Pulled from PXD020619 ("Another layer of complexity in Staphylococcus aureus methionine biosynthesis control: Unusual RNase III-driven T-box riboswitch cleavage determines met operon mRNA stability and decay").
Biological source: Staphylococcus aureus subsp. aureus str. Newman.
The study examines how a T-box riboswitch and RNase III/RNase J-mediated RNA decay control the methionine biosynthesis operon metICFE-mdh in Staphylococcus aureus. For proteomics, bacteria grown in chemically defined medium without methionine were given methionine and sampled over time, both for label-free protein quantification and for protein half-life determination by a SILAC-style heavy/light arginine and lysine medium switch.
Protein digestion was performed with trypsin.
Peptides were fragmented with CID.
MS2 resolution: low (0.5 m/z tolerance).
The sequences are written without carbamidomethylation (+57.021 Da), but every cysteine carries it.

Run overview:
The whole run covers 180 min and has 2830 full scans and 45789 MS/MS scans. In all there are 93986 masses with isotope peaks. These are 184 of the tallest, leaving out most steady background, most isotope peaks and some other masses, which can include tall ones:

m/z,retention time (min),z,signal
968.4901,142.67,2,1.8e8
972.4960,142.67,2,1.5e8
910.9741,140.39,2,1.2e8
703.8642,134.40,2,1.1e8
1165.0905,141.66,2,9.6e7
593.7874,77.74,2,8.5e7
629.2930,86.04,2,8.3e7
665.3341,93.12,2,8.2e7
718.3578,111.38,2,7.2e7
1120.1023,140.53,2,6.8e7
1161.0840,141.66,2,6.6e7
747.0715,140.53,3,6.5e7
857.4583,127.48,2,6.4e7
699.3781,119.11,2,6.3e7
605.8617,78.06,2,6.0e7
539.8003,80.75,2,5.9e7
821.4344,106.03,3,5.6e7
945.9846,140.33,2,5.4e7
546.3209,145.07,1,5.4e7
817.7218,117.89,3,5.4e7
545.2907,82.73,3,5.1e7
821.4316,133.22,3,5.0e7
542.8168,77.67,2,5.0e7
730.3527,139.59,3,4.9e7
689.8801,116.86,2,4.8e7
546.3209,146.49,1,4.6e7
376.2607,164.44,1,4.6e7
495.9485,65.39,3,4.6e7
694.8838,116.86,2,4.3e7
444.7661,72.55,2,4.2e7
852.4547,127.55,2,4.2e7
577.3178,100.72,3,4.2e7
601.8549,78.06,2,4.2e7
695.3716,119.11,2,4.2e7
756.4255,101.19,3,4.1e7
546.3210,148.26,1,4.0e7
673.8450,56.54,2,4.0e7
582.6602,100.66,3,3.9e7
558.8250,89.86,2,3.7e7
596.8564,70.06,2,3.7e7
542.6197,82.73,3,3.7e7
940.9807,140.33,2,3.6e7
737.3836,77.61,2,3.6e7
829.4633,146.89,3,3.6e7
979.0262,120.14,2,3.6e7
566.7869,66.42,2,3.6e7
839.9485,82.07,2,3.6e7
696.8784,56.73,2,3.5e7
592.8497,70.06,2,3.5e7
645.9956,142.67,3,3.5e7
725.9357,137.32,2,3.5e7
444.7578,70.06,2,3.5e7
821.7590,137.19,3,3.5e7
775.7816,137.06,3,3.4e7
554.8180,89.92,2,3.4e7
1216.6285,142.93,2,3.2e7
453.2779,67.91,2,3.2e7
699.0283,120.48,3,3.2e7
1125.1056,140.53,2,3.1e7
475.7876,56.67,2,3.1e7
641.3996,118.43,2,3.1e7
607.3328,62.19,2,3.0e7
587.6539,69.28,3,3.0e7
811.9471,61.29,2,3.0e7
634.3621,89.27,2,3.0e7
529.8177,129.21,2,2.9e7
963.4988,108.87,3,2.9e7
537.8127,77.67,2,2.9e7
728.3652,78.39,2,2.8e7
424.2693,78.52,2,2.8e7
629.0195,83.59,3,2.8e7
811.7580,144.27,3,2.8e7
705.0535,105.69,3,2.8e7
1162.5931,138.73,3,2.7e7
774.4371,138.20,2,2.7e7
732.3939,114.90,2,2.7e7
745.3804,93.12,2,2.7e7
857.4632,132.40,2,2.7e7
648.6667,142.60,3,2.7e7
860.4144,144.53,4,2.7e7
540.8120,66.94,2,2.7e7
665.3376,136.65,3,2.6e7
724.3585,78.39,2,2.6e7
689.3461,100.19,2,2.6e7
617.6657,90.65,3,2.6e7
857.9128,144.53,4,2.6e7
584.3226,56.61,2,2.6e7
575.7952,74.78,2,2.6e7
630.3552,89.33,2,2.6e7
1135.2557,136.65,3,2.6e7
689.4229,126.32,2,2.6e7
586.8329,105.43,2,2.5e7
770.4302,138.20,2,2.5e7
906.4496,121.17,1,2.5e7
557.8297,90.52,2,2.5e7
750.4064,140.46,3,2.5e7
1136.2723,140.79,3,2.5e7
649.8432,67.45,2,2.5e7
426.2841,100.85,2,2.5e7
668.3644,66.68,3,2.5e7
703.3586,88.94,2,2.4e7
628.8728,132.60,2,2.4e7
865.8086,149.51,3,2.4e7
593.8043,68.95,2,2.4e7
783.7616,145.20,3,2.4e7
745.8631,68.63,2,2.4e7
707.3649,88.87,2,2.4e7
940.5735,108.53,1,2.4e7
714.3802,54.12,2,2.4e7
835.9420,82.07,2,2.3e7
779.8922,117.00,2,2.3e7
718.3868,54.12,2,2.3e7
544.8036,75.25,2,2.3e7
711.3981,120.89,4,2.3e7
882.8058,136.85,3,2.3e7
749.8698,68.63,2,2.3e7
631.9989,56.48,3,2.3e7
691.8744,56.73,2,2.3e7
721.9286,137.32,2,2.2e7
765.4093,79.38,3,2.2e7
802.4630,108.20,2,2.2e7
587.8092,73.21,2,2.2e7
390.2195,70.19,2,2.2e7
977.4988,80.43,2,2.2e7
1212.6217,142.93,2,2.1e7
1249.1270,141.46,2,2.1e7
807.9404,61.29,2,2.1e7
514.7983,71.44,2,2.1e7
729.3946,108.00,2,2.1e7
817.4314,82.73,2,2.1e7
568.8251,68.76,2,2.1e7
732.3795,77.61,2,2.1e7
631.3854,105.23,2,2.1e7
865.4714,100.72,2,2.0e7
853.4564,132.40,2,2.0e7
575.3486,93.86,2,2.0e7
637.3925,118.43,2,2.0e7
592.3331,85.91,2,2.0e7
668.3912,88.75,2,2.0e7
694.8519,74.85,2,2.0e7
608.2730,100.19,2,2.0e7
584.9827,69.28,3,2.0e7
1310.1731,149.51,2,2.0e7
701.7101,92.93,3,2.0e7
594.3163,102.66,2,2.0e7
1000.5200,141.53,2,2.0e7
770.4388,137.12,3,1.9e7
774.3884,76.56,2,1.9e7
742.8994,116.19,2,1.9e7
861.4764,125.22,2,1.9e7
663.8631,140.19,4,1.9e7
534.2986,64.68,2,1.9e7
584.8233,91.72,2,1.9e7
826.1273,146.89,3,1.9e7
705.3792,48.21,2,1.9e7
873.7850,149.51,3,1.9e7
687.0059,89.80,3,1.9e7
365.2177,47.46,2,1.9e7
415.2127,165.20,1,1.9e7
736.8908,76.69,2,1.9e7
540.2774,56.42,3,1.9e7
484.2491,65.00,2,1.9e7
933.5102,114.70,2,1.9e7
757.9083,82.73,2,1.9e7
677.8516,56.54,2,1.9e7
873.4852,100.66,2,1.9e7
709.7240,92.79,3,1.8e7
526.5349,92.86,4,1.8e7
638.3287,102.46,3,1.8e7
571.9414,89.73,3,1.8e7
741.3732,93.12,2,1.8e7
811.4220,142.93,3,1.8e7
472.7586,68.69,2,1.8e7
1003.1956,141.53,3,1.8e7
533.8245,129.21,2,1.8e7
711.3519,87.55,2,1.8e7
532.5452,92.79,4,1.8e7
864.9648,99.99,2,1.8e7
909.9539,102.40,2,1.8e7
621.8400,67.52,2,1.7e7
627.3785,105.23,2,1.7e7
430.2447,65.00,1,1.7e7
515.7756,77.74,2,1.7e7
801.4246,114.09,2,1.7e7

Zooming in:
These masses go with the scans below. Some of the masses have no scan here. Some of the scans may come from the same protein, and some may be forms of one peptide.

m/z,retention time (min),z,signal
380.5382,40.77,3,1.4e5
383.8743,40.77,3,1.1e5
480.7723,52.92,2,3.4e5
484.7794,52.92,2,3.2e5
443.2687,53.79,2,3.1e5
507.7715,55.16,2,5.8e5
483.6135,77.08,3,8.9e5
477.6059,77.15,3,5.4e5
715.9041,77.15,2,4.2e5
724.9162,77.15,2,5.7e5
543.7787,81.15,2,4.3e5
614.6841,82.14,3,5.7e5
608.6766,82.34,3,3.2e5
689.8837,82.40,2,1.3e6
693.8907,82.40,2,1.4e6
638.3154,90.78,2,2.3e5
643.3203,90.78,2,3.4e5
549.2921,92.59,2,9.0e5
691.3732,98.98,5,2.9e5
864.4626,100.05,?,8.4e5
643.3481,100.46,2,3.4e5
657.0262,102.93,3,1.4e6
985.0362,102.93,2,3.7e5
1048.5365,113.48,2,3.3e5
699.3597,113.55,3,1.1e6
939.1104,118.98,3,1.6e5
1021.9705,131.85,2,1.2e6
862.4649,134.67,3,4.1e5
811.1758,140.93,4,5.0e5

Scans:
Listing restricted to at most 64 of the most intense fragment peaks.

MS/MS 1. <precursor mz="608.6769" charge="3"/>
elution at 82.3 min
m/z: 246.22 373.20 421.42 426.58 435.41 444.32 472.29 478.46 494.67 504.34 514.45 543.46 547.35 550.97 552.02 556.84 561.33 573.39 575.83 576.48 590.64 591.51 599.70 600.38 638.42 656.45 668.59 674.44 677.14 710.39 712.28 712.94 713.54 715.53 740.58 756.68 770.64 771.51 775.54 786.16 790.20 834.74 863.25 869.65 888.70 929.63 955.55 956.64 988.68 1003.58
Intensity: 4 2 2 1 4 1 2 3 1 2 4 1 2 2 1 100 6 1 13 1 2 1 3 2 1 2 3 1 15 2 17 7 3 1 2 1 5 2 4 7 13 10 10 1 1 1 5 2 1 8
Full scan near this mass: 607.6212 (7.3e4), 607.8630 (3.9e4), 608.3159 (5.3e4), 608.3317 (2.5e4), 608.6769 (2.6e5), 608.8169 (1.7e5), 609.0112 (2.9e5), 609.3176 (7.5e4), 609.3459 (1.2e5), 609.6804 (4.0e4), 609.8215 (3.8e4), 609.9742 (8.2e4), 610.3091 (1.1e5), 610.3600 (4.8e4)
Assigned peaks:
ion	m/z
y14(2+)	712.28
y13(2+)	677.14
y17(3+)	575.83
b16(2+)	790.20
y17(2+)	863.25
y16(2+)	834.74
y15(2+)	786.16
y10	955.55
y2	246.22
b8(2+)	435.41
y10(2+)	478.46
y10+i	956.64
Potential peptides:
#1 VGPFAQLRPGAQLGADVK: confident
From: Bifunctional protein GlmU (glmU, Q99WA4)

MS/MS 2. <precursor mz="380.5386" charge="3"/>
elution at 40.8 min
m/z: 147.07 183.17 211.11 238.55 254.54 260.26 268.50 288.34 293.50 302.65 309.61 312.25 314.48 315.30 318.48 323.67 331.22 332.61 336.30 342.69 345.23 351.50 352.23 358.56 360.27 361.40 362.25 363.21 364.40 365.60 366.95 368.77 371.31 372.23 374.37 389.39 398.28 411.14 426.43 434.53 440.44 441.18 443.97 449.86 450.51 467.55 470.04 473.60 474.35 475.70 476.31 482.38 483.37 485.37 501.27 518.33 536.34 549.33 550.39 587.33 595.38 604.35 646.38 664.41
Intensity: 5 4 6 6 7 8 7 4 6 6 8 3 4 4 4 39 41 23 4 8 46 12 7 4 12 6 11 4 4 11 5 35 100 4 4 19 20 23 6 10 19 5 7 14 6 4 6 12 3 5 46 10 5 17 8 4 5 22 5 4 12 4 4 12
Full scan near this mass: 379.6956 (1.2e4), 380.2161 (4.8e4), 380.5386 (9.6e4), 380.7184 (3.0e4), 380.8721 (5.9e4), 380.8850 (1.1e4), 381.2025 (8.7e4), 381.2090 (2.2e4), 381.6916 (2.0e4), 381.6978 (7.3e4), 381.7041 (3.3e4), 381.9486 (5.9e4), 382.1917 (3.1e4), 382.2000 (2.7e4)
Assigned peaks:
ion	m/z
y3	345.23
y4	476.31
b6-H2O(2+)	323.67
b6(2+)	332.61
b7(2+)	398.28
b7-H2O(2+)	389.39
b6	664.41
b3	352.23
b5	536.34
y5	604.35
y2	288.34
Potential peptides:
#1 IHTPSQMGIR: confident
From: Cell division protein FtsA (ftsA, P63764)

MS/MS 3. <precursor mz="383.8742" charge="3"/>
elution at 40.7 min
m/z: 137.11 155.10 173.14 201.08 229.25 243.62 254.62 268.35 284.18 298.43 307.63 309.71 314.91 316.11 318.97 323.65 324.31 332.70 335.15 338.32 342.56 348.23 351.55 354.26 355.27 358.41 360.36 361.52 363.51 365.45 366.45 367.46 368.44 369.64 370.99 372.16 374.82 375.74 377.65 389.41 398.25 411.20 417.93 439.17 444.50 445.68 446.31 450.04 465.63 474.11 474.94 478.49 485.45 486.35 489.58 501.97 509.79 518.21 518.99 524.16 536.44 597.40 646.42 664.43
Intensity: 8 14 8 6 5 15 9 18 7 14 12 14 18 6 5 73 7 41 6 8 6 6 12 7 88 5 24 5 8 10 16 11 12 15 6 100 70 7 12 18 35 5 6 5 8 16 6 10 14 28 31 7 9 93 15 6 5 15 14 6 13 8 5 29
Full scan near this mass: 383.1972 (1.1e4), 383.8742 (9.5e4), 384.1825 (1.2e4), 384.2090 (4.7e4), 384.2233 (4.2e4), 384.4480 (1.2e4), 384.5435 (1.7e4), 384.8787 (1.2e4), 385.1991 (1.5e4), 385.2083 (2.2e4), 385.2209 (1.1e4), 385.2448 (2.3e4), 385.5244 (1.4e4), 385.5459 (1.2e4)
Relative to scan 2, this peptide measures about 10.01 Da heavier. Recurring here: scan 2's b5, b6, b6(2+) and b7(2+). Shifted by that mass: that scan's y2 to 298.43, y3 to 355.27, y4 to 486.35.
Assigned peaks:
ion	m/z
y4	486.35
y3	355.27
b6(2+)	332.70
b7(2+)	398.25
b6	664.43
b7-H2O(2+)	389.41
y2	298.43
b5	536.44
y6(2+)	351.55
y5(2+)	307.63
b6-H2O	646.42
Potential peptides:
#1 IHTPSQMGIR(+10): confident
From: Cell division protein FtsA (ftsA, P63764)

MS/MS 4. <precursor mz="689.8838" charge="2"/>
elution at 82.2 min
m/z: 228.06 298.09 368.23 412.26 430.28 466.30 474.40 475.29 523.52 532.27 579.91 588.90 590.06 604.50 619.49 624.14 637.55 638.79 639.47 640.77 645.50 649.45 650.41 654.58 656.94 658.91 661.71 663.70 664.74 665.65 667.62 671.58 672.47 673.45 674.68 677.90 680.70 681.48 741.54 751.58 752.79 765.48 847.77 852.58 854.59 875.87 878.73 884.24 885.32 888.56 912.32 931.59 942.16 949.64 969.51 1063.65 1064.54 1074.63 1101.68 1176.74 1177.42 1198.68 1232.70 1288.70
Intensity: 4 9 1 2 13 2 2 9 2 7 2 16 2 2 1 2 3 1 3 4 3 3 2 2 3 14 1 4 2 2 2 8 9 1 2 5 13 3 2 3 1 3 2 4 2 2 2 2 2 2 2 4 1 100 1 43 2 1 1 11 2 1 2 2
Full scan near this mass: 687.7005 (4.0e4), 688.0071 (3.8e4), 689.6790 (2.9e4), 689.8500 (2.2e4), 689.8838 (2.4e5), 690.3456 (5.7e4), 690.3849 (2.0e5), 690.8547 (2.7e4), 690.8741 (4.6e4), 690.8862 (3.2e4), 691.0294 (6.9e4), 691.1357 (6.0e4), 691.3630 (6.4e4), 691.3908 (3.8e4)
Assigned peaks:
ion	m/z
y8	949.64
y9	1063.65
y10(2+)	588.90
b4	430.28
precursor-H2O(2+)	680.70
y10	1176.74
y8(2+)	475.29
y9(2+)	532.27
y8-H2O	931.59
y7	852.58
y5	637.55
y11(2+)	639.47
y6	751.58
y4	474.40
y10-H2O(2+)	579.91
b4-H2O	412.26
y9+i	1064.54
Potential peptides:
#1 TTINPTNYTLLK: confident
From: Uncharacterized protein (NWMN_1612, A0A0H3K914)

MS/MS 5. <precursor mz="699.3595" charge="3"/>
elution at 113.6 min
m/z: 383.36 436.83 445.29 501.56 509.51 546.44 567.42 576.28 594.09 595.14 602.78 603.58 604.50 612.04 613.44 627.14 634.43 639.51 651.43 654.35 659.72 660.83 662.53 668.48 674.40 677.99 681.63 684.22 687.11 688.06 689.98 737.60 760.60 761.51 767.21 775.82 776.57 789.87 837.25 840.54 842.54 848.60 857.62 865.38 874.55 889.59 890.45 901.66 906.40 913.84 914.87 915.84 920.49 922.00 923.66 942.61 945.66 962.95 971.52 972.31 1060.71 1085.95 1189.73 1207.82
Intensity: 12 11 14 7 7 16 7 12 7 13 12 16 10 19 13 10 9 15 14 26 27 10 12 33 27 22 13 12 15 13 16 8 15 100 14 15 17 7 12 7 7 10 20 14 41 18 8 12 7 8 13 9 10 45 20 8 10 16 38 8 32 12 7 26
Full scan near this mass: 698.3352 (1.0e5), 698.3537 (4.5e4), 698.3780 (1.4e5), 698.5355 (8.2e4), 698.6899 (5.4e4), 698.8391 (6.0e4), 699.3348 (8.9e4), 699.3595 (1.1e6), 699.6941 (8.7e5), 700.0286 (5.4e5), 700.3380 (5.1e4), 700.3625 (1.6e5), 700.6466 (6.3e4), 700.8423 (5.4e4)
Assigned peaks:
ion	m/z
y6	761.51
b16(2+)	922.00
y7	874.55
b17(2+)	971.52
b12(2+)	668.48
y9	1060.71
y5	674.40
y10	1207.82
b15(2+) or y7-NH3	857.62
y16(2+)	923.66
b11(2+)	612.04
b8	889.59
b7	776.57
y4	546.44
b8(2+)	445.29
b14-H2O(2+)	767.21
y3	383.36
b6	662.53
b10(2+)	576.28
y8	945.66
b15-H2O(2+)	848.60
b8+i	890.45
y10-H2O	1189.73
b10-H2O(2+)	567.42
Potential peptides:
#1 NK(+8)PEGQNIFDALSQYEVK(+8): confident
From: MutT/nudix family protein (NWMN_1571, A0A0H3KGZ4)

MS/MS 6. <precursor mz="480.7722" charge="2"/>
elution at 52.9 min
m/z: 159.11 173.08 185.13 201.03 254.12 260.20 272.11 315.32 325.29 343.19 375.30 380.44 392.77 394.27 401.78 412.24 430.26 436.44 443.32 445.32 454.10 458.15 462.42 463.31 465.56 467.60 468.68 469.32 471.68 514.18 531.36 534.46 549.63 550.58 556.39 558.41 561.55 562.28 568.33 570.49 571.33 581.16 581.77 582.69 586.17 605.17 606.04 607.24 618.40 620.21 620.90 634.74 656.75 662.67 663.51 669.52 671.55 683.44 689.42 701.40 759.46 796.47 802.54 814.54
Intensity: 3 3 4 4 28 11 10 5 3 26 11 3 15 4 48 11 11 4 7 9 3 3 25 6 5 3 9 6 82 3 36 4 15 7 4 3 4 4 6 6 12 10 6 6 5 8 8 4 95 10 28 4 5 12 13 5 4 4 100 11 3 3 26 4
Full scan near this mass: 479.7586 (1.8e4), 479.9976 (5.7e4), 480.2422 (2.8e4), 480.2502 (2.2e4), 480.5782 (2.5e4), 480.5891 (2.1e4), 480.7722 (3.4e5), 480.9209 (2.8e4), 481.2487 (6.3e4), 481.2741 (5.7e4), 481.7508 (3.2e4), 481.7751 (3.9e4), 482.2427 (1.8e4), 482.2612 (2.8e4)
Assigned peaks:
ion	m/z
y7	689.42
y6	618.40
precursor-H2O(2+)	471.68
y8(2+)	401.78
y5	531.36
b3-H2O	254.12
y8	802.54
b4	343.19
b5-H2O	412.24
y3	375.30
b8	701.40
b5	430.26
y2	260.20
b3	272.11
y9(2+)	445.32
b7-H2O	568.33
b6-H2O	469.32
a4	315.32
b8-H2O	683.44
b9	814.54
b4-H2O	325.29
a7	558.41
b2	159.11
b9-H2O	796.47
Potential peptides:
#1 ASIASGVDIK: confident
From: Cell division protein FtsA (ftsA, P63764)

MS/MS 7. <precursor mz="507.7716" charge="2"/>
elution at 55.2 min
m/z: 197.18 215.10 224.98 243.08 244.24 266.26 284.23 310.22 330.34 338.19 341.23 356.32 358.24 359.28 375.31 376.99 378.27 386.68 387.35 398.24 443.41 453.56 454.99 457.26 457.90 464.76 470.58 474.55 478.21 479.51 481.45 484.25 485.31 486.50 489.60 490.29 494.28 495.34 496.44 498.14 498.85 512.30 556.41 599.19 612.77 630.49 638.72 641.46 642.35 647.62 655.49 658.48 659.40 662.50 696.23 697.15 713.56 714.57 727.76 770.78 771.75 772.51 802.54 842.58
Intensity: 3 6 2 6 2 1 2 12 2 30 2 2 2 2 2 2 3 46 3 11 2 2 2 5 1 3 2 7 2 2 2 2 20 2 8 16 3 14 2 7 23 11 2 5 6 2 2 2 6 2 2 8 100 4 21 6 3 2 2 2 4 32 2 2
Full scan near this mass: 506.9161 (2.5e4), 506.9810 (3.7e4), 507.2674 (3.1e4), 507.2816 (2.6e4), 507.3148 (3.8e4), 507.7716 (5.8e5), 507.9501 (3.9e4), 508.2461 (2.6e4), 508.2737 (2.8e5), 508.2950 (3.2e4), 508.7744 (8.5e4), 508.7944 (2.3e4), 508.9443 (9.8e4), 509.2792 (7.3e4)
Assigned peaks:
ion	m/z
y5	659.40
y6(2+)	386.68
y6	772.51
b3-H2O	338.19
precursor-H2O(2+)	498.85
b4-H2O	485.31
y4-NH3	495.34
y3	398.24
y4	512.30
b2	243.08
y5-NH3	642.35
a2	215.10
y4-H2O	494.28
b4-H2O+i	486.50
y4-NH3+i	496.44
Potential peptides:
#1 EIIFNNEK(+8): confident
From: MutT/nudix family protein (NWMN_1571, A0A0H3KGZ4)

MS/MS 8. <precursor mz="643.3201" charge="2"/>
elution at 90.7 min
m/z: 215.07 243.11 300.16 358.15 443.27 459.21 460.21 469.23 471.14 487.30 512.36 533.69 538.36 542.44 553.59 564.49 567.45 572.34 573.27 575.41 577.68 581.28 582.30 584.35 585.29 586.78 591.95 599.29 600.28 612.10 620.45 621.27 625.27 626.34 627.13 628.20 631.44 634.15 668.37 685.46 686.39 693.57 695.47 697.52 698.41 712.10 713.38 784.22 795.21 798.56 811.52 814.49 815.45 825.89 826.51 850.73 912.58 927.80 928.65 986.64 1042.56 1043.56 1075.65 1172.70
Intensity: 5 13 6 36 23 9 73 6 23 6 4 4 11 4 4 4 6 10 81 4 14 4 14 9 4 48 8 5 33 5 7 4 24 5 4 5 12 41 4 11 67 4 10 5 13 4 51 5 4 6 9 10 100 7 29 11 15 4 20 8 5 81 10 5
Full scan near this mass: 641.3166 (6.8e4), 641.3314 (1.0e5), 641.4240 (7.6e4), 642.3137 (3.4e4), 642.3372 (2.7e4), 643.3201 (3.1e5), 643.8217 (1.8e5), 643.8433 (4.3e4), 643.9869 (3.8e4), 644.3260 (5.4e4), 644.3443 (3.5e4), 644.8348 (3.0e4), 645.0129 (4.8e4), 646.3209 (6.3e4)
Assigned peaks:
ion	m/z
y6	815.45
y4	573.27
y8	1043.56
y3	460.21
y5	686.39
b6	713.38
y9(2+)	586.78
precursor-H2O(2+)	634.15
b3	358.15
b5	600.28
b7	826.51
b4	471.14
a4	443.27
y7	928.65
b5-H2O	582.30
b2	243.11
a5	572.34
b6-H2O	695.47
b8	986.64
y2	300.16
a2	215.07
y9	1172.70
y5-H2O	668.37
Potential peptides:
#1 LEDIELICDR(+10): confident
From: ABC transporter ATP-binding protein (NWMN_1867, A0A0H3K9G3)

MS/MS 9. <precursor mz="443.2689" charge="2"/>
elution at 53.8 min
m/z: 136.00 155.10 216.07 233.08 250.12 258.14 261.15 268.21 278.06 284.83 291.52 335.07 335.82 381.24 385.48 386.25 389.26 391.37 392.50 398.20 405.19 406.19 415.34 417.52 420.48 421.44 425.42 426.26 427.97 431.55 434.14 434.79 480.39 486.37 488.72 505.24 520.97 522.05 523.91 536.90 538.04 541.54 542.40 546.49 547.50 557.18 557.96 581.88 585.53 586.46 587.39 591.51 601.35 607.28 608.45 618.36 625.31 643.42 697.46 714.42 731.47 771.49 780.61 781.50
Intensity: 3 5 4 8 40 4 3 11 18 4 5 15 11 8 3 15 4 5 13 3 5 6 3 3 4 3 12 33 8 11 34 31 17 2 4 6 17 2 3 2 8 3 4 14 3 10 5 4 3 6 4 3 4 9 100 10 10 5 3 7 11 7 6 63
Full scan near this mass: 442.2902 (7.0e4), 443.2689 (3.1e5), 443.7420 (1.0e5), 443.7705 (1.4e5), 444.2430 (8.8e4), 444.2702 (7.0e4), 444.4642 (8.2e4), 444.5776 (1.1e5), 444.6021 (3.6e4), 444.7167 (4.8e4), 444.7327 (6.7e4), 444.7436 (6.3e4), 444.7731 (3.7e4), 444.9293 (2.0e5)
Assigned peaks:
ion	m/z
y5	608.45
a2	250.12
precursor-H2O(2+)	434.14
b2	278.06
y4	480.39
y6(2+)	386.25
y2	268.21
b6	731.47
b5	618.36
y3	381.24
b6-NH3	714.42
y6	771.49
b3	406.19
b4	505.24
y1	155.10
b5-NH3	601.35
b3-NH3	389.26
imm. Y	136.00
b2-NH3	261.15
y5-NH3	591.51
Potential peptides:
#1 NYQVILK(+8): confident
From: ABC transporter ATP-binding protein (NWMN_1867, A0A0H3K9G3)

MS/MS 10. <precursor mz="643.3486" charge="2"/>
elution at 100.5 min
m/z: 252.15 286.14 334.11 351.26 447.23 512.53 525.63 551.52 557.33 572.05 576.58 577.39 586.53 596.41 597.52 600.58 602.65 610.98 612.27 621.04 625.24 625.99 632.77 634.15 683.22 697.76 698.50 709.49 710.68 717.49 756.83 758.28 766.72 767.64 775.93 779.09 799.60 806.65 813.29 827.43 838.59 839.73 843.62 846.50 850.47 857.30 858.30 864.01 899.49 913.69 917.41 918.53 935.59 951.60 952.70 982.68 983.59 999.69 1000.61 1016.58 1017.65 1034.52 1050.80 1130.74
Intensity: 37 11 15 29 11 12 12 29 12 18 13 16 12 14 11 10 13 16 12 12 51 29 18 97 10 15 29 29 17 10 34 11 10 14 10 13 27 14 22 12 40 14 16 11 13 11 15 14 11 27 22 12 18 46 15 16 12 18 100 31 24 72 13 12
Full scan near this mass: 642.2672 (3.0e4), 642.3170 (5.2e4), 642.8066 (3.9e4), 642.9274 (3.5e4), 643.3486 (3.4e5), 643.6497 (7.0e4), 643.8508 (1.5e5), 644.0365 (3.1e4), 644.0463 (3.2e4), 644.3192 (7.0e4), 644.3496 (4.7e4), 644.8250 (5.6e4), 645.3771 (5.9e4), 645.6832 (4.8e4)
Assigned peaks:
ion	m/z
y9	1000.61
precursor-H2O(2+)	634.15
b10	1034.52
y2	252.15
b10-H2O	1016.58
y5	551.52
y6	698.50
y3	351.26
y7	799.60
y8	913.69
b10-H2O+i	1017.65
b9-H2O	917.41
b9	935.59
b9-H2O+i	918.53
b3	286.14
Potential peptides:
#1 DGISNTFSIVPK(+8): confident
From: Formate acetyltransferase (pflB, Q99WZ7)

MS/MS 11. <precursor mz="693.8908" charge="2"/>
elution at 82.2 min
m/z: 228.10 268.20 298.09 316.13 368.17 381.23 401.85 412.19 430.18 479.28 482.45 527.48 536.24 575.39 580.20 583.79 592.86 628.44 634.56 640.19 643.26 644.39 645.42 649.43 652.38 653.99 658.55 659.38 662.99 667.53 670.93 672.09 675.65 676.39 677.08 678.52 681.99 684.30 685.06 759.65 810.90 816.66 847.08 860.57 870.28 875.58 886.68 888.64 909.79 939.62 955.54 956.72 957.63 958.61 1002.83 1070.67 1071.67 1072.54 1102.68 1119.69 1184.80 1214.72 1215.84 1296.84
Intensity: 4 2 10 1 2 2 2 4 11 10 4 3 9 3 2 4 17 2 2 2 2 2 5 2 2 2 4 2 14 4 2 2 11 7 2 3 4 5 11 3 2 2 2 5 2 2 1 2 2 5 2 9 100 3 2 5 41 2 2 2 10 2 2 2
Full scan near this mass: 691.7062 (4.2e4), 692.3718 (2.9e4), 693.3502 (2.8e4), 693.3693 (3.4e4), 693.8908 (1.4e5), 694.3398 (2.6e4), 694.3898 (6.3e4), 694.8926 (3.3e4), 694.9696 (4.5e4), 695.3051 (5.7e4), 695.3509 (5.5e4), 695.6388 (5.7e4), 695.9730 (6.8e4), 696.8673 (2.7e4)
Against scan 4, this peptide measures about 8.01 Da heavier. Shared peaks include that scan's b4. Moved by the same mass: scan 4's y4 to 482.45, y5 to 645.42, y6 to 759.65, y7 to 860.57, y8 to 957.63.
Assigned peaks:
ion	m/z
y8	957.63
y9	1071.67
y10(2+)	592.86
precursor-H2O(2+)	685.06
b4	430.18
y10	1184.80
y8(2+)	479.28
y9(2+)	536.24
y7	860.57
y8-H2O	939.62
y5	645.42
b4-H2O	412.19
y4	482.45
y8+i	958.61
y6	759.65
y9+i	1072.54
b11-H2O	1214.72
b10	1119.69
b11-H2O+i	1215.84
Potential peptides:
#1 TTINPTNYTLLK(+8): confident
From: Uncharacterized protein (NWMN_1612, A0A0H3K914)

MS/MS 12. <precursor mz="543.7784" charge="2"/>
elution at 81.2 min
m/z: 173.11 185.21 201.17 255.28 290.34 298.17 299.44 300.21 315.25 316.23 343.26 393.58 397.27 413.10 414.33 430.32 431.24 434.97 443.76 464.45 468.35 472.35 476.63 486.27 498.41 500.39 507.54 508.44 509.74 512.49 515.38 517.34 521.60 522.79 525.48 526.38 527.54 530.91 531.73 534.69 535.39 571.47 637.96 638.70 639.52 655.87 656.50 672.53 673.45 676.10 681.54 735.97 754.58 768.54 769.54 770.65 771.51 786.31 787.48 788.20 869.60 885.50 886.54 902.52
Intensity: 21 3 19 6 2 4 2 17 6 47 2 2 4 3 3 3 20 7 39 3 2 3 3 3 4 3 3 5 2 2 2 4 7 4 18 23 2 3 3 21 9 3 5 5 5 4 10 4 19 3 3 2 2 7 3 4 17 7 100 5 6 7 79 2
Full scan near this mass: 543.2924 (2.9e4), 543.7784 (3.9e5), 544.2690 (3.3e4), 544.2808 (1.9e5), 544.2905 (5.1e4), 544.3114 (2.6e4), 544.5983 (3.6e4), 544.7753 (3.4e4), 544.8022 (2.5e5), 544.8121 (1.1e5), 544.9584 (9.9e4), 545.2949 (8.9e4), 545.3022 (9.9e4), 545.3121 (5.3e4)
Assigned peaks:
ion	m/z
y6	787.48
y7	886.54
y2	316.23
y7(2+)	443.76
b5-NH3 or y4-H2O	526.38
a2	173.11
precursor-H2O(2+)	534.69
y3	431.24
b2	201.17
y5	673.45
b5-H2O	525.48
b7	771.51
b3	300.21
b6	656.50
b8-NH3	885.50
b6-NH3	639.52
b4-NH3	397.27
b4	414.33
y1	185.21
a5	515.38
b8	902.52
Potential peptides:
#1 SLVNELDMR(+10): confident
From: ABC transporter ATP-binding protein (NWMN_1867, A0A0H3K9G3)

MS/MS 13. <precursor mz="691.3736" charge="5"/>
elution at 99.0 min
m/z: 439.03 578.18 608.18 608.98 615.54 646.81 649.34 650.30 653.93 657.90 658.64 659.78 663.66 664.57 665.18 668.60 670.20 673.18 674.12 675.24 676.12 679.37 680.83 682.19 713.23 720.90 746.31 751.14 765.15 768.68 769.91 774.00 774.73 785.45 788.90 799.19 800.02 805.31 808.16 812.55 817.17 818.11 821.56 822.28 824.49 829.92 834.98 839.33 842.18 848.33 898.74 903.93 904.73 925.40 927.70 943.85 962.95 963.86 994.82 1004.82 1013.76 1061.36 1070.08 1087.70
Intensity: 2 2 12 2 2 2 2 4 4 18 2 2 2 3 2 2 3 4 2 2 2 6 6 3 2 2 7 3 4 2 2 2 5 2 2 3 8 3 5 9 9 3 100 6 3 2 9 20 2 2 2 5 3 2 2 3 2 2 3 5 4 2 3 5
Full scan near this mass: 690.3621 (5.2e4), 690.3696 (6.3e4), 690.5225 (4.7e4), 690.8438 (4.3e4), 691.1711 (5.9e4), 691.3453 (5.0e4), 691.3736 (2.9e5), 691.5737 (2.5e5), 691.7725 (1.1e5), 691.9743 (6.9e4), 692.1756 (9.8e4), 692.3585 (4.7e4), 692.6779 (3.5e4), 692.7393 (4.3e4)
Assigned peaks:
ion	m/z
y11(2+)	657.90
y10(2+)	608.18
y6-H2O	812.55
Potential peptides:
#1 VASTITSHDAGYLDK(+8)DLETIVGVQTEK(+8)PFK(+8)R(+10): likely
From: Formate acetyltransferase (pflB, Q99WZ7), if the peptide is right

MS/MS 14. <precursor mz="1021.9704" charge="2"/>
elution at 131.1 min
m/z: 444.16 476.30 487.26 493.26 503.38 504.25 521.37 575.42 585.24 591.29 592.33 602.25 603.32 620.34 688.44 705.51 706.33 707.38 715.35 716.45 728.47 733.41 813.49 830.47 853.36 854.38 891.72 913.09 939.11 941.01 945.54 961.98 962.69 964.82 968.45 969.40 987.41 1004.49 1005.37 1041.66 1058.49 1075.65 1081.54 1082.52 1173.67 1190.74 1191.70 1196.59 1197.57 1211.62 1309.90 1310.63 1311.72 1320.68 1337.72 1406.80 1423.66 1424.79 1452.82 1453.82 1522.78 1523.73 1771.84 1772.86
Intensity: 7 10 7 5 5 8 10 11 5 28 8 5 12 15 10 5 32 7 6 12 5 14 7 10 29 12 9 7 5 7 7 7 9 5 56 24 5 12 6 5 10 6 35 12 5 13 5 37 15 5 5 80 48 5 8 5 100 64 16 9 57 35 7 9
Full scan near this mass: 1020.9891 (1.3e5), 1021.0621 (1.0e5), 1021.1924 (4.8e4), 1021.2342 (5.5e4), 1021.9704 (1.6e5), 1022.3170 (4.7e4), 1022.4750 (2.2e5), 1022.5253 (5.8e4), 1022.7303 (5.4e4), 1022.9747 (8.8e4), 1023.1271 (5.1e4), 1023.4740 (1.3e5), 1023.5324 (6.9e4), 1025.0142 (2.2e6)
Assigned peaks:
ion	m/z
y12	1423.66
y11	1310.63
y12+i	1424.79
y13	1522.78
y8	968.45
y11+i	1311.72
y10	1196.59
y13+i	1523.73
y9	1081.54
y6	706.33
y7	853.36
y5	591.29
y8+i	969.40
b13	1452.82
y10+i	1197.57
b6	620.34
b7	733.41
b11	1190.74
b7-NH3	716.45
b6-NH3	603.32
y9+i	1082.52
y7+i	854.38
b10-NH3	1058.49
b5	521.37
b8-NH3	830.47
y6-H2O	688.44
b9	962.69
b16+i	1772.86
b13+i	1453.82
b12	1337.72
b5-NH3	504.25
b9-NH3	945.54
y6+i	707.38
b16	1771.84
y4	444.16
b10	1075.65
b7-H2O	715.35
b6-H2O	602.25
b11+i	1191.70
a7	705.51
b5-H2O	503.38
b11-NH3	1173.67
a5	493.26
y12-NH3	1406.80
b12-NH3	1320.68
Potential peptides:
#1 YGSNVVLNDIDFDFGDSR(+10): confident
From: ABC transporter ATP-binding protein (NWMN_1867, A0A0H3K9G3)

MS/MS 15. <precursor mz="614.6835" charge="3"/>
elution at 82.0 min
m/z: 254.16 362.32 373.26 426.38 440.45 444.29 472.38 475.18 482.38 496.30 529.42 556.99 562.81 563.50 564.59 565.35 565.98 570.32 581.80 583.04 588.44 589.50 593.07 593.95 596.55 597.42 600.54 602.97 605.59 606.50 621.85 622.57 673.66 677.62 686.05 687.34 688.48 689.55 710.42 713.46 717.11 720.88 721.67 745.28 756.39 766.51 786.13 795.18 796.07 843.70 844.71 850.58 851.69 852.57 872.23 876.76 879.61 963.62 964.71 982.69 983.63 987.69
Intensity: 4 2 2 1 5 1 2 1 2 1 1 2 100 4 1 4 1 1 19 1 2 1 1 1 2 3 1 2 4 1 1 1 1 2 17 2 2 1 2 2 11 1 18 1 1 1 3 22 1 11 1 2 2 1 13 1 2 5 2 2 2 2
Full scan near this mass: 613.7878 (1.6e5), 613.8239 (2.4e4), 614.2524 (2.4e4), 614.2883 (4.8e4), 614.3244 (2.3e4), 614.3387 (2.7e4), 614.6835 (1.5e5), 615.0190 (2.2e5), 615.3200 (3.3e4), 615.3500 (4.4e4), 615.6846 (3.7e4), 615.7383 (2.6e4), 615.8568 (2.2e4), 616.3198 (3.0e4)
Relative to scan 1, this peptide measures about 18.02 Da heavier. Moved by the same mass, divided by the ion's charge: that scan's y13(2+) to 686.05, y14(2+) to 721.67, y16(2+) to 843.70, y17(2+) to 872.23, y17(3+) to 581.80.
Assigned peaks:
ion	m/z
y16(3+)	562.81
b16(2+) or y15(2+)	795.18
y17(3+)	581.80
y14(2+)	721.67
y13(2+)	686.05
y17(2+)	872.23
y16(2+)	843.70
y10	963.62
y11(2+)	565.35
y10(2+)	482.38
b5	472.38
y10+i	964.71
a4	373.26
Potential peptides:
#1 VGPFAQLR(+10)PGAQLGADVK(+8): confident
From: Bifunctional protein GlmU (glmU, Q99WA4)

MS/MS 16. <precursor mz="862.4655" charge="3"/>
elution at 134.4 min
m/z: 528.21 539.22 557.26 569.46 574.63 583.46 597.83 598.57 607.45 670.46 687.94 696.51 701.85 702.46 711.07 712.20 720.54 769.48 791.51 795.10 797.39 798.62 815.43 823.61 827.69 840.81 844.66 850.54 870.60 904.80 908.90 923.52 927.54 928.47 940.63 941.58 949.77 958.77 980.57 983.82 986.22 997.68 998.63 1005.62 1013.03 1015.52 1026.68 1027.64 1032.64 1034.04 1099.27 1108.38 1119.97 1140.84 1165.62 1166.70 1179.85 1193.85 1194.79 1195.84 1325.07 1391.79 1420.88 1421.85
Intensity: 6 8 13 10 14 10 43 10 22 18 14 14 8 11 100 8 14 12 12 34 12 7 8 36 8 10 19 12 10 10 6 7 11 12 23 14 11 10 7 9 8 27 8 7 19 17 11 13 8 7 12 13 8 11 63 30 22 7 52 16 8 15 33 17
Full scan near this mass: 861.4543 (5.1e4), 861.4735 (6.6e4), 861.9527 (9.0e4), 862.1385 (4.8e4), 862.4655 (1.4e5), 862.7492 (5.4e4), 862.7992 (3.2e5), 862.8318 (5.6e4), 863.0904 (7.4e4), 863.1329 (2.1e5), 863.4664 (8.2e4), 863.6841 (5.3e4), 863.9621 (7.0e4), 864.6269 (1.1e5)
Assigned peaks:
ion	m/z
y12(2+)	711.07
b11	1165.62
y10	1194.79
y10(2+)	597.83
y15(2+)	823.61
y14(2+)	795.10
y12	1420.88
b11+i	1166.70
b9	997.68
b8	940.63
y5	670.46
y12+i	1421.85
y10+i	1195.84
b13	1391.79
b13(2+)	696.51
b8+i	941.58
y4	557.26
b20(2+)	1108.38
b20-H2O(2+)	1099.27
y6	769.48
b18-H2O(2+)	949.77
b18(2+)	958.77
y7	870.60
b11(2+)	583.46
y8	983.82
b9+i	998.63
b9-NH3	980.57
b8-NH3	923.52
b17(2+)	908.90
Potential peptides:
#1 FLHSLDNLGPAPEPNLTVLWSVR(+10): confident
From: Formate acetyltransferase (pflB, Q99WZ7)

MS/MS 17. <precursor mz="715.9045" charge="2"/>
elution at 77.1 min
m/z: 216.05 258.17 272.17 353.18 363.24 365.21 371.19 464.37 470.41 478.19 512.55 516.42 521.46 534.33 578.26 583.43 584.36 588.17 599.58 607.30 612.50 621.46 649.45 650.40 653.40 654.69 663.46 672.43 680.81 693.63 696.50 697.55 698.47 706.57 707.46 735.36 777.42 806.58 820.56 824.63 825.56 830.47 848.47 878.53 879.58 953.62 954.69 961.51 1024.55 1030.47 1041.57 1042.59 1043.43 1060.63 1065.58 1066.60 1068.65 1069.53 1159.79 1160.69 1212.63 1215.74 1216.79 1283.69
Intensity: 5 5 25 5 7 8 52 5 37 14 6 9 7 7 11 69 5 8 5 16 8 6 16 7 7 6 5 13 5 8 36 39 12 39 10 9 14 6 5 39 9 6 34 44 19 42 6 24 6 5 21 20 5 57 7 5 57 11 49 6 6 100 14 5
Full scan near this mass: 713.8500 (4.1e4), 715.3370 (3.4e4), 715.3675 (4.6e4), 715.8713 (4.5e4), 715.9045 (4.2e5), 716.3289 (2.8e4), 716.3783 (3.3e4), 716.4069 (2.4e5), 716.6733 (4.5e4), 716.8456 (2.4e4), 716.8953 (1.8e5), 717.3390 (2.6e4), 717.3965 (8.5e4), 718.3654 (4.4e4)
Assigned peaks:
ion	m/z
y10	1215.74
y5	583.43
y9	1068.65
b9	1060.63
y3	371.19
b10	1159.79
y8	953.62
precursor-H2O(2+)	706.57
y7	824.63
y4	470.41
y6	696.50
b7	848.47
y2	272.17
b8	961.51
b5	607.30
b4	478.19
y10+i	1216.79
y11(2+)	672.43
y9+i	1069.53
y7+i	825.56
b6	735.36
b3	363.24
b10+i	1160.69
y7-H2O	806.58
y8+i	954.69
b7-H2O	830.47
a7	820.56
b2	216.05
y3-H2O	353.18
y11-H2O(2+)	663.46
y5+i	584.36
Potential peptides:
#1 SKFDEQIIVVPR: confident
From: MutT/nudix family protein (NWMN_1571, A0A0H3KGZ4)

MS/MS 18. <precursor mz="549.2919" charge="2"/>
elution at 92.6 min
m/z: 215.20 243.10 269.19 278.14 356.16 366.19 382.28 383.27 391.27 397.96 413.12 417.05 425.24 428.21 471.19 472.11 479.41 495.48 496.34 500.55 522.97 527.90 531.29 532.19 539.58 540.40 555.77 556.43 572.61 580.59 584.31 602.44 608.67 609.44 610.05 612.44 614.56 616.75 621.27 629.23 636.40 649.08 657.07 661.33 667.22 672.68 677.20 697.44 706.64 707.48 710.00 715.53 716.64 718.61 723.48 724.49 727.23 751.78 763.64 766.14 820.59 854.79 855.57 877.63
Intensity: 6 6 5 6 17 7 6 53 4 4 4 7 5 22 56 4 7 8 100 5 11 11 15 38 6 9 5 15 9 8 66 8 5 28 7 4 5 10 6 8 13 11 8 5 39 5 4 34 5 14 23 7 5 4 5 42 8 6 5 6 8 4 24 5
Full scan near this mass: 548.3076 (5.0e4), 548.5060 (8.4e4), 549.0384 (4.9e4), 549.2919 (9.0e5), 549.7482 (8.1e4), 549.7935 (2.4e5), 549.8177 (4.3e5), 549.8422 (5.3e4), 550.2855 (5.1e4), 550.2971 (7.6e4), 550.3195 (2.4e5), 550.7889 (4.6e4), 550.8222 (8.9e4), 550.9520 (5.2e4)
Assigned peaks:
ion	m/z
y4	496.34
b5-H2O	584.31
b4-H2O	471.19
y3	383.27
y6	724.49
b6-H2O	697.44
y5	609.44
y7	855.57
y7(2+)	428.21
b3-H2O	356.16
y6-NH3	707.48
precursor-H2O(2+)	540.40
b5	602.44
y3-NH3	366.19
y4-NH3	479.41
b6	715.53
b2	243.10
a2	215.20
y2	269.19
b4-H2O+i	472.11
Potential peptides:
#1 ELMDIINNK(+8): confident
From: Ribosome-binding factor A (rbfA, A6QGG9)

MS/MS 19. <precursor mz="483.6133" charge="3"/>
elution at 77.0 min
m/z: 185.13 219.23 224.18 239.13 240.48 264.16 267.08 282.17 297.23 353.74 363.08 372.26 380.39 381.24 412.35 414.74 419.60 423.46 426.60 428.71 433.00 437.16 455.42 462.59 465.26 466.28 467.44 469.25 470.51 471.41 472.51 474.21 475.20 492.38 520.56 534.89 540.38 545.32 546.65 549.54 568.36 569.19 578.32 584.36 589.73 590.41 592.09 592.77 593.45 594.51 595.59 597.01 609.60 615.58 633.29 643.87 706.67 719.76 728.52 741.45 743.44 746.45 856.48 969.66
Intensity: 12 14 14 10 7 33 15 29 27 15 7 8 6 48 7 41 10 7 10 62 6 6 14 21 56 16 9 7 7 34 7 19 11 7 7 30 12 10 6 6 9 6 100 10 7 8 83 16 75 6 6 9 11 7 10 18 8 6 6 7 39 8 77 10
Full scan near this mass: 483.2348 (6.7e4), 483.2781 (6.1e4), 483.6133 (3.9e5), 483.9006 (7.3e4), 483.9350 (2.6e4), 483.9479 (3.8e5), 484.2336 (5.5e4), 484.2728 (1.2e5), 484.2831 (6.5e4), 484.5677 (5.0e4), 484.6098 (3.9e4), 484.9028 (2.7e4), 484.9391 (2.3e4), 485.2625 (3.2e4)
Assigned peaks:
ion	m/z
b7	856.48
y5	593.45
b7(2+)	428.71
y3	381.24
b6	743.44
y2-H2O	264.16
b9(2+)	534.89
y2	282.17
y5(2+)	297.23
y6(2+)	353.74
b2	224.18
y1	185.13
b8	969.66
b11(2+)	633.29
b10(2+)	584.36
b6(2+)	372.26
b4-NH3	469.25
y5+i	594.51
Potential peptides:
#1 SK(+8)FDEQIIVVPR(+10): confident
From: MutT/nudix family protein (NWMN_1571, A0A0H3KGZ4)

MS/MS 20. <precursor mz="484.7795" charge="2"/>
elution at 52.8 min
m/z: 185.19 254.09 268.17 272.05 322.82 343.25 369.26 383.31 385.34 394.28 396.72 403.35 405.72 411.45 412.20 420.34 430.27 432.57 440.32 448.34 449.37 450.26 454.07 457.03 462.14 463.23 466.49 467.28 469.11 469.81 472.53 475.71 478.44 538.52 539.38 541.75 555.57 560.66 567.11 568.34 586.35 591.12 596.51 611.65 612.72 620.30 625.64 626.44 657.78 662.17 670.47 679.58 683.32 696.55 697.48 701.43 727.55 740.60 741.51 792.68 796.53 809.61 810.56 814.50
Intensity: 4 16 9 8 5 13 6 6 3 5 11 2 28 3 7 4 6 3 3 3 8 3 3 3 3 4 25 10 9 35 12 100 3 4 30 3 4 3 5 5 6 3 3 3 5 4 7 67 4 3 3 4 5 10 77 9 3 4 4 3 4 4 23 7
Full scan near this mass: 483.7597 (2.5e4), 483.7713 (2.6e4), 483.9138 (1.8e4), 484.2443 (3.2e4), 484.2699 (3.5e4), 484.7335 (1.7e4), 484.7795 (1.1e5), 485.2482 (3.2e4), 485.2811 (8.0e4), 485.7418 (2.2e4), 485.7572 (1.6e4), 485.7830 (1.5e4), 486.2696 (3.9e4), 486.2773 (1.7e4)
Compared with scan 6, this peptide measures about 8.01 Da heavier. The peaks in common include that scan's b4, b5, b8 and b9. Moved by the same mass: scan 6's y2 to 268.17, y3 to 383.31, y5 to 539.38, y6 to 626.44, y7 to 697.48.
Assigned peaks:
ion	m/z
precursor-H2O(2+)	475.71
y7	697.48
y6	626.44
y5	539.38
y8(2+)	405.72
y8	810.56
b3-H2O	254.09
b4	343.25
b8	701.43
y2	268.17
b5-H2O	412.20
b9	814.50
b7	586.35
y3	383.31
b5	430.27
b8-H2O	683.32
b9-H2O	796.53
Potential peptides:
#1 ASIASGVDIK(+8): confident
From: Cell division protein FtsA (ftsA, P63764)

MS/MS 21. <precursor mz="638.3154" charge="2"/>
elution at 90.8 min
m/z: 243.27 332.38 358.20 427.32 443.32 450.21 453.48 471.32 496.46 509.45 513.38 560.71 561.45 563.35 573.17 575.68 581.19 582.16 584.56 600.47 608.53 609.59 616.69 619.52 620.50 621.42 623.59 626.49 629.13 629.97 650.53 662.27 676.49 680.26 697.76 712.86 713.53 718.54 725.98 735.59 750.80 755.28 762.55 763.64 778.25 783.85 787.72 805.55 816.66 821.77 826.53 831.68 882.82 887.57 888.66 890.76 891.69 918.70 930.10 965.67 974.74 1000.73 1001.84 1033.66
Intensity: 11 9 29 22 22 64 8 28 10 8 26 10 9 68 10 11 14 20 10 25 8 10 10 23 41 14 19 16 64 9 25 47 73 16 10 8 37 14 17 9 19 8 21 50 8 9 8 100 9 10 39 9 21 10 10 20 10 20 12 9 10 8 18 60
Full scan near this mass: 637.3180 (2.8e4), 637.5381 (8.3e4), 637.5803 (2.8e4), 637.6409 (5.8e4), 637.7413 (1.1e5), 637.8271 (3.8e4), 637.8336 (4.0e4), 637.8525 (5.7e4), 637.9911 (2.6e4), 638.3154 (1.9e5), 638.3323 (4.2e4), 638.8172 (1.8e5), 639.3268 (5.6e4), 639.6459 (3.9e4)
Against scan 8, the neutral mass is about 10.01 Da lighter. Recurring here: scan 8's b2, b3, b4, b5, b6 and b7. Shifted by that mass: scan 8's y3 to 450.21, y4 to 563.35, y5 to 676.49, y6 to 805.55, y7 to 918.70.
Assigned peaks:
ion	m/z
y6	805.55
y5	676.49
y4	563.35
y3	450.21
precursor-H2O(2+)	629.13
y8	1033.66
b7	826.53
b6	713.53
b3	358.20
b4	471.32
b5	600.47
a4	443.32
y9(2+)	582.16
y7	918.70
b2	243.27
Potential peptides:
#1 LEDIELICDR: confident
From: ABC transporter ATP-binding protein (NWMN_1867, A0A0H3K9G3)

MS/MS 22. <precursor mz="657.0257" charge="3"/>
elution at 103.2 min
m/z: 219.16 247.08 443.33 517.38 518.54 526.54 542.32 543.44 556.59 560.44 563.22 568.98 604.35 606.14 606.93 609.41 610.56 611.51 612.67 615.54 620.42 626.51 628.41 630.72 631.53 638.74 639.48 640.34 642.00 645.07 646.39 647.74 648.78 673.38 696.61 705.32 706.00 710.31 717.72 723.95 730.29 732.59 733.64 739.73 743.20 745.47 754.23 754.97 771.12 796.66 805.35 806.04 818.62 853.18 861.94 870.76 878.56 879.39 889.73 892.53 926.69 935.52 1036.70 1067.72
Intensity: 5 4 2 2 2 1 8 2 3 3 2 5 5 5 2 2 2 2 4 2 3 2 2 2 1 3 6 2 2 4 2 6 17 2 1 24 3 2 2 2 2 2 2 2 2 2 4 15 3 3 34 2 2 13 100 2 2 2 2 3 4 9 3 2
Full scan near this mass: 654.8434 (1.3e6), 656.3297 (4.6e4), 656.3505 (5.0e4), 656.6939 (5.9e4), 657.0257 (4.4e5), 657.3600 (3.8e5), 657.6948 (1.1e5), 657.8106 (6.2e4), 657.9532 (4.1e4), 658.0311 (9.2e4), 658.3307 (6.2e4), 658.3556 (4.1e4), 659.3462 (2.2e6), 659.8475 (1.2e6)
Assigned peaks:
ion	m/z
y15(2+)	861.94
y14(2+)	805.35
y12(2+)	705.32
y11(2+)	648.78
y13(2+)	754.97
y15-H2O(2+)	853.18
y16(2+)	935.52
b5-H2O	542.32
a2	219.16
b2	247.08
y10(2+)	620.42
b5	560.44
b6	673.38
y9(2+)	563.22
b5-H2O+i	543.44
Potential peptides:
#1 VFLTVLGNDK(+8)EVENTFK(+8): confident
From: Ribosome-binding factor A (rbfA, A6QGG9)

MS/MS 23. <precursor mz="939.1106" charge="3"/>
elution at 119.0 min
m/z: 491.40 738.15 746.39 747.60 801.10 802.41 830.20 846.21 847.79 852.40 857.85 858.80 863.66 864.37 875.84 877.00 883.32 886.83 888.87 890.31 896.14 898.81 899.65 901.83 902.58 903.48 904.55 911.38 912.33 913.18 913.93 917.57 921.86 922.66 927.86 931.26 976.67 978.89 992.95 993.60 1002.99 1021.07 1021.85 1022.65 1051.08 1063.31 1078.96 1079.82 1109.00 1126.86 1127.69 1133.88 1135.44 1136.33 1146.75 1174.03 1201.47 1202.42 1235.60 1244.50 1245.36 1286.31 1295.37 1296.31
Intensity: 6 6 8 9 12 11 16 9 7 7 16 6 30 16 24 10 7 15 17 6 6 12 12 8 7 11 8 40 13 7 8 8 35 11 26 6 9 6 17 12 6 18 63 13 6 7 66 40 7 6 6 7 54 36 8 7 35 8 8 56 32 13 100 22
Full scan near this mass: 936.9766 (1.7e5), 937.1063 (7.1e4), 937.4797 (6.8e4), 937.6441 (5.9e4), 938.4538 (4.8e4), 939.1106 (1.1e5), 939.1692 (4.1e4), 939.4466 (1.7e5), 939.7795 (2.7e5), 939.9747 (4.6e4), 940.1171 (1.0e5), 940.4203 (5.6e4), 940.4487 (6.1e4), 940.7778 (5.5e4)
Assigned peaks:
ion	m/z
b19(2+) or y18(2+)	1078.96
y21(2+)	1244.50
y19(2+)	1135.44
y15(2+)	911.38
y22(3+)	863.66
y14(2+)	875.84
y17(2+)	1021.07
y16(2+)	992.95
Potential peptides:
#1 NLTSMLDGYAMQCGHHLNINVFNR(+10): likely
From: Formate acetyltransferase (pflB, Q99WZ7), if the peptide is right

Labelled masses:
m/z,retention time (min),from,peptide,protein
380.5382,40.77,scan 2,IHTPSQMGIR,ftsA
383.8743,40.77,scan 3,IHTPSQMGIR(+10),ftsA
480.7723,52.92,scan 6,ASIASGVDIK,ftsA
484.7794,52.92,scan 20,ASIASGVDIK(+8),ftsA
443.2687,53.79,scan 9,NYQVILK(+8),ABC transporter ATP-binding protein (A0A0H3K9G3)
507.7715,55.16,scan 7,EIIFNNEK(+8),MutT/nudix family protein (A0A0H3KGZ4)
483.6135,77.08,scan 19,SK(+8)FDEQIIVVPR(+10),MutT/nudix family protein (A0A0H3KGZ4)
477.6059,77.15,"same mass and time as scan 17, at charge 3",SKFDEQIIVVPR,MutT/nudix family protein (A0A0H3KGZ4)
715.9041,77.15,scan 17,SKFDEQIIVVPR,MutT/nudix family protein (A0A0H3KGZ4)
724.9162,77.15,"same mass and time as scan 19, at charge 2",SK(+8)FDEQIIVVPR(+10),MutT/nudix family protein (A0A0H3KGZ4)
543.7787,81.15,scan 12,SLVNELDMR(+10),ABC transporter ATP-binding protein (A0A0H3K9G3)
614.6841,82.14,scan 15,VGPFAQLR(+10)PGAQLGADVK(+8),glmU
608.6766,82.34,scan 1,VGPFAQLRPGAQLGADVK,glmU
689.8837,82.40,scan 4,TTINPTNYTLLK,Uncharacterized protein (A0A0H3K914)
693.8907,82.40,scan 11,TTINPTNYTLLK(+8),Uncharacterized protein (A0A0H3K914)
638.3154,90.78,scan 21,LEDIELICDR,ABC transporter ATP-binding protein (A0A0H3K9G3)
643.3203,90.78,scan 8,LEDIELICDR(+10),ABC transporter ATP-binding protein (A0A0H3K9G3)
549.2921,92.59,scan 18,ELMDIINNK(+8),rbfA
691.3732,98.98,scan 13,VASTITSHDAGYLDK(+8)DLETIVGVQTEK(+8)PFK(+8)R(+10) (uncertain),"pflB, if the peptide is right"
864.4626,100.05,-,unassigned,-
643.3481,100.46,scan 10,DGISNTFSIVPK(+8),pflB
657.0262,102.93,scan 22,VFLTVLGNDK(+8)EVENTFK(+8),rbfA
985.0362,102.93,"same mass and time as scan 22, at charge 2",VFLTVLGNDK(+8)EVENTFK(+8),rbfA
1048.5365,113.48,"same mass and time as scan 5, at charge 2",NK(+8)PEGQNIFDALSQYEVK(+8),MutT/nudix family protein (A0A0H3KGZ4)
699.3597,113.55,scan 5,NK(+8)PEGQNIFDALSQYEVK(+8),MutT/nudix family protein (A0A0H3KGZ4)
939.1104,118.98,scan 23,NLTSMLDGYAMQCGHHLNINVFNR(+10) (uncertain),"pflB, if the peptide is right"
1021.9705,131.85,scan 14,YGSNVVLNDIDFDFGDSR(+10),ABC transporter ATP-binding protein (A0A0H3K9G3)
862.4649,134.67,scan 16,FLHSLDNLGPAPEPNLTVLWSVR(+10),pflB
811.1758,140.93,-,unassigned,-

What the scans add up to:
- Scans 2, 3, 6 and 20: 2 peptides of Cell division protein FtsA (ftsA, P63764). These scans cover residues 63-72 and 346-355 of its 470 residues.
- Scans 5, 7, 17 and 19: 3 peptides of MutT/nudix family protein (NWMN_1571, A0A0H3KGZ4). These scans cover residues 2-21 and 31-48 of its 202 residues.
- Scans 8, 9, 12, 14 and 21: 4 peptides of ABC transporter ATP-binding protein (NWMN_1867, A0A0H3K9G3). These scans cover residues 10-27, 164-172, 180-189 and 252-258 of its 290 residues.
- Scans 10 and 16: 2 peptides of Formate acetyltransferase (pflB, Q99WZ7). These scans cover residues 352-374 and 656-667 of its 749 residues. Scans 13 and 23 may belong here too.
- Scans 18 and 22: 2 peptides of Ribosome-binding factor A (rbfA, A6QGG9). These scans cover residues 16-24 and 49-65 of its 116 residues.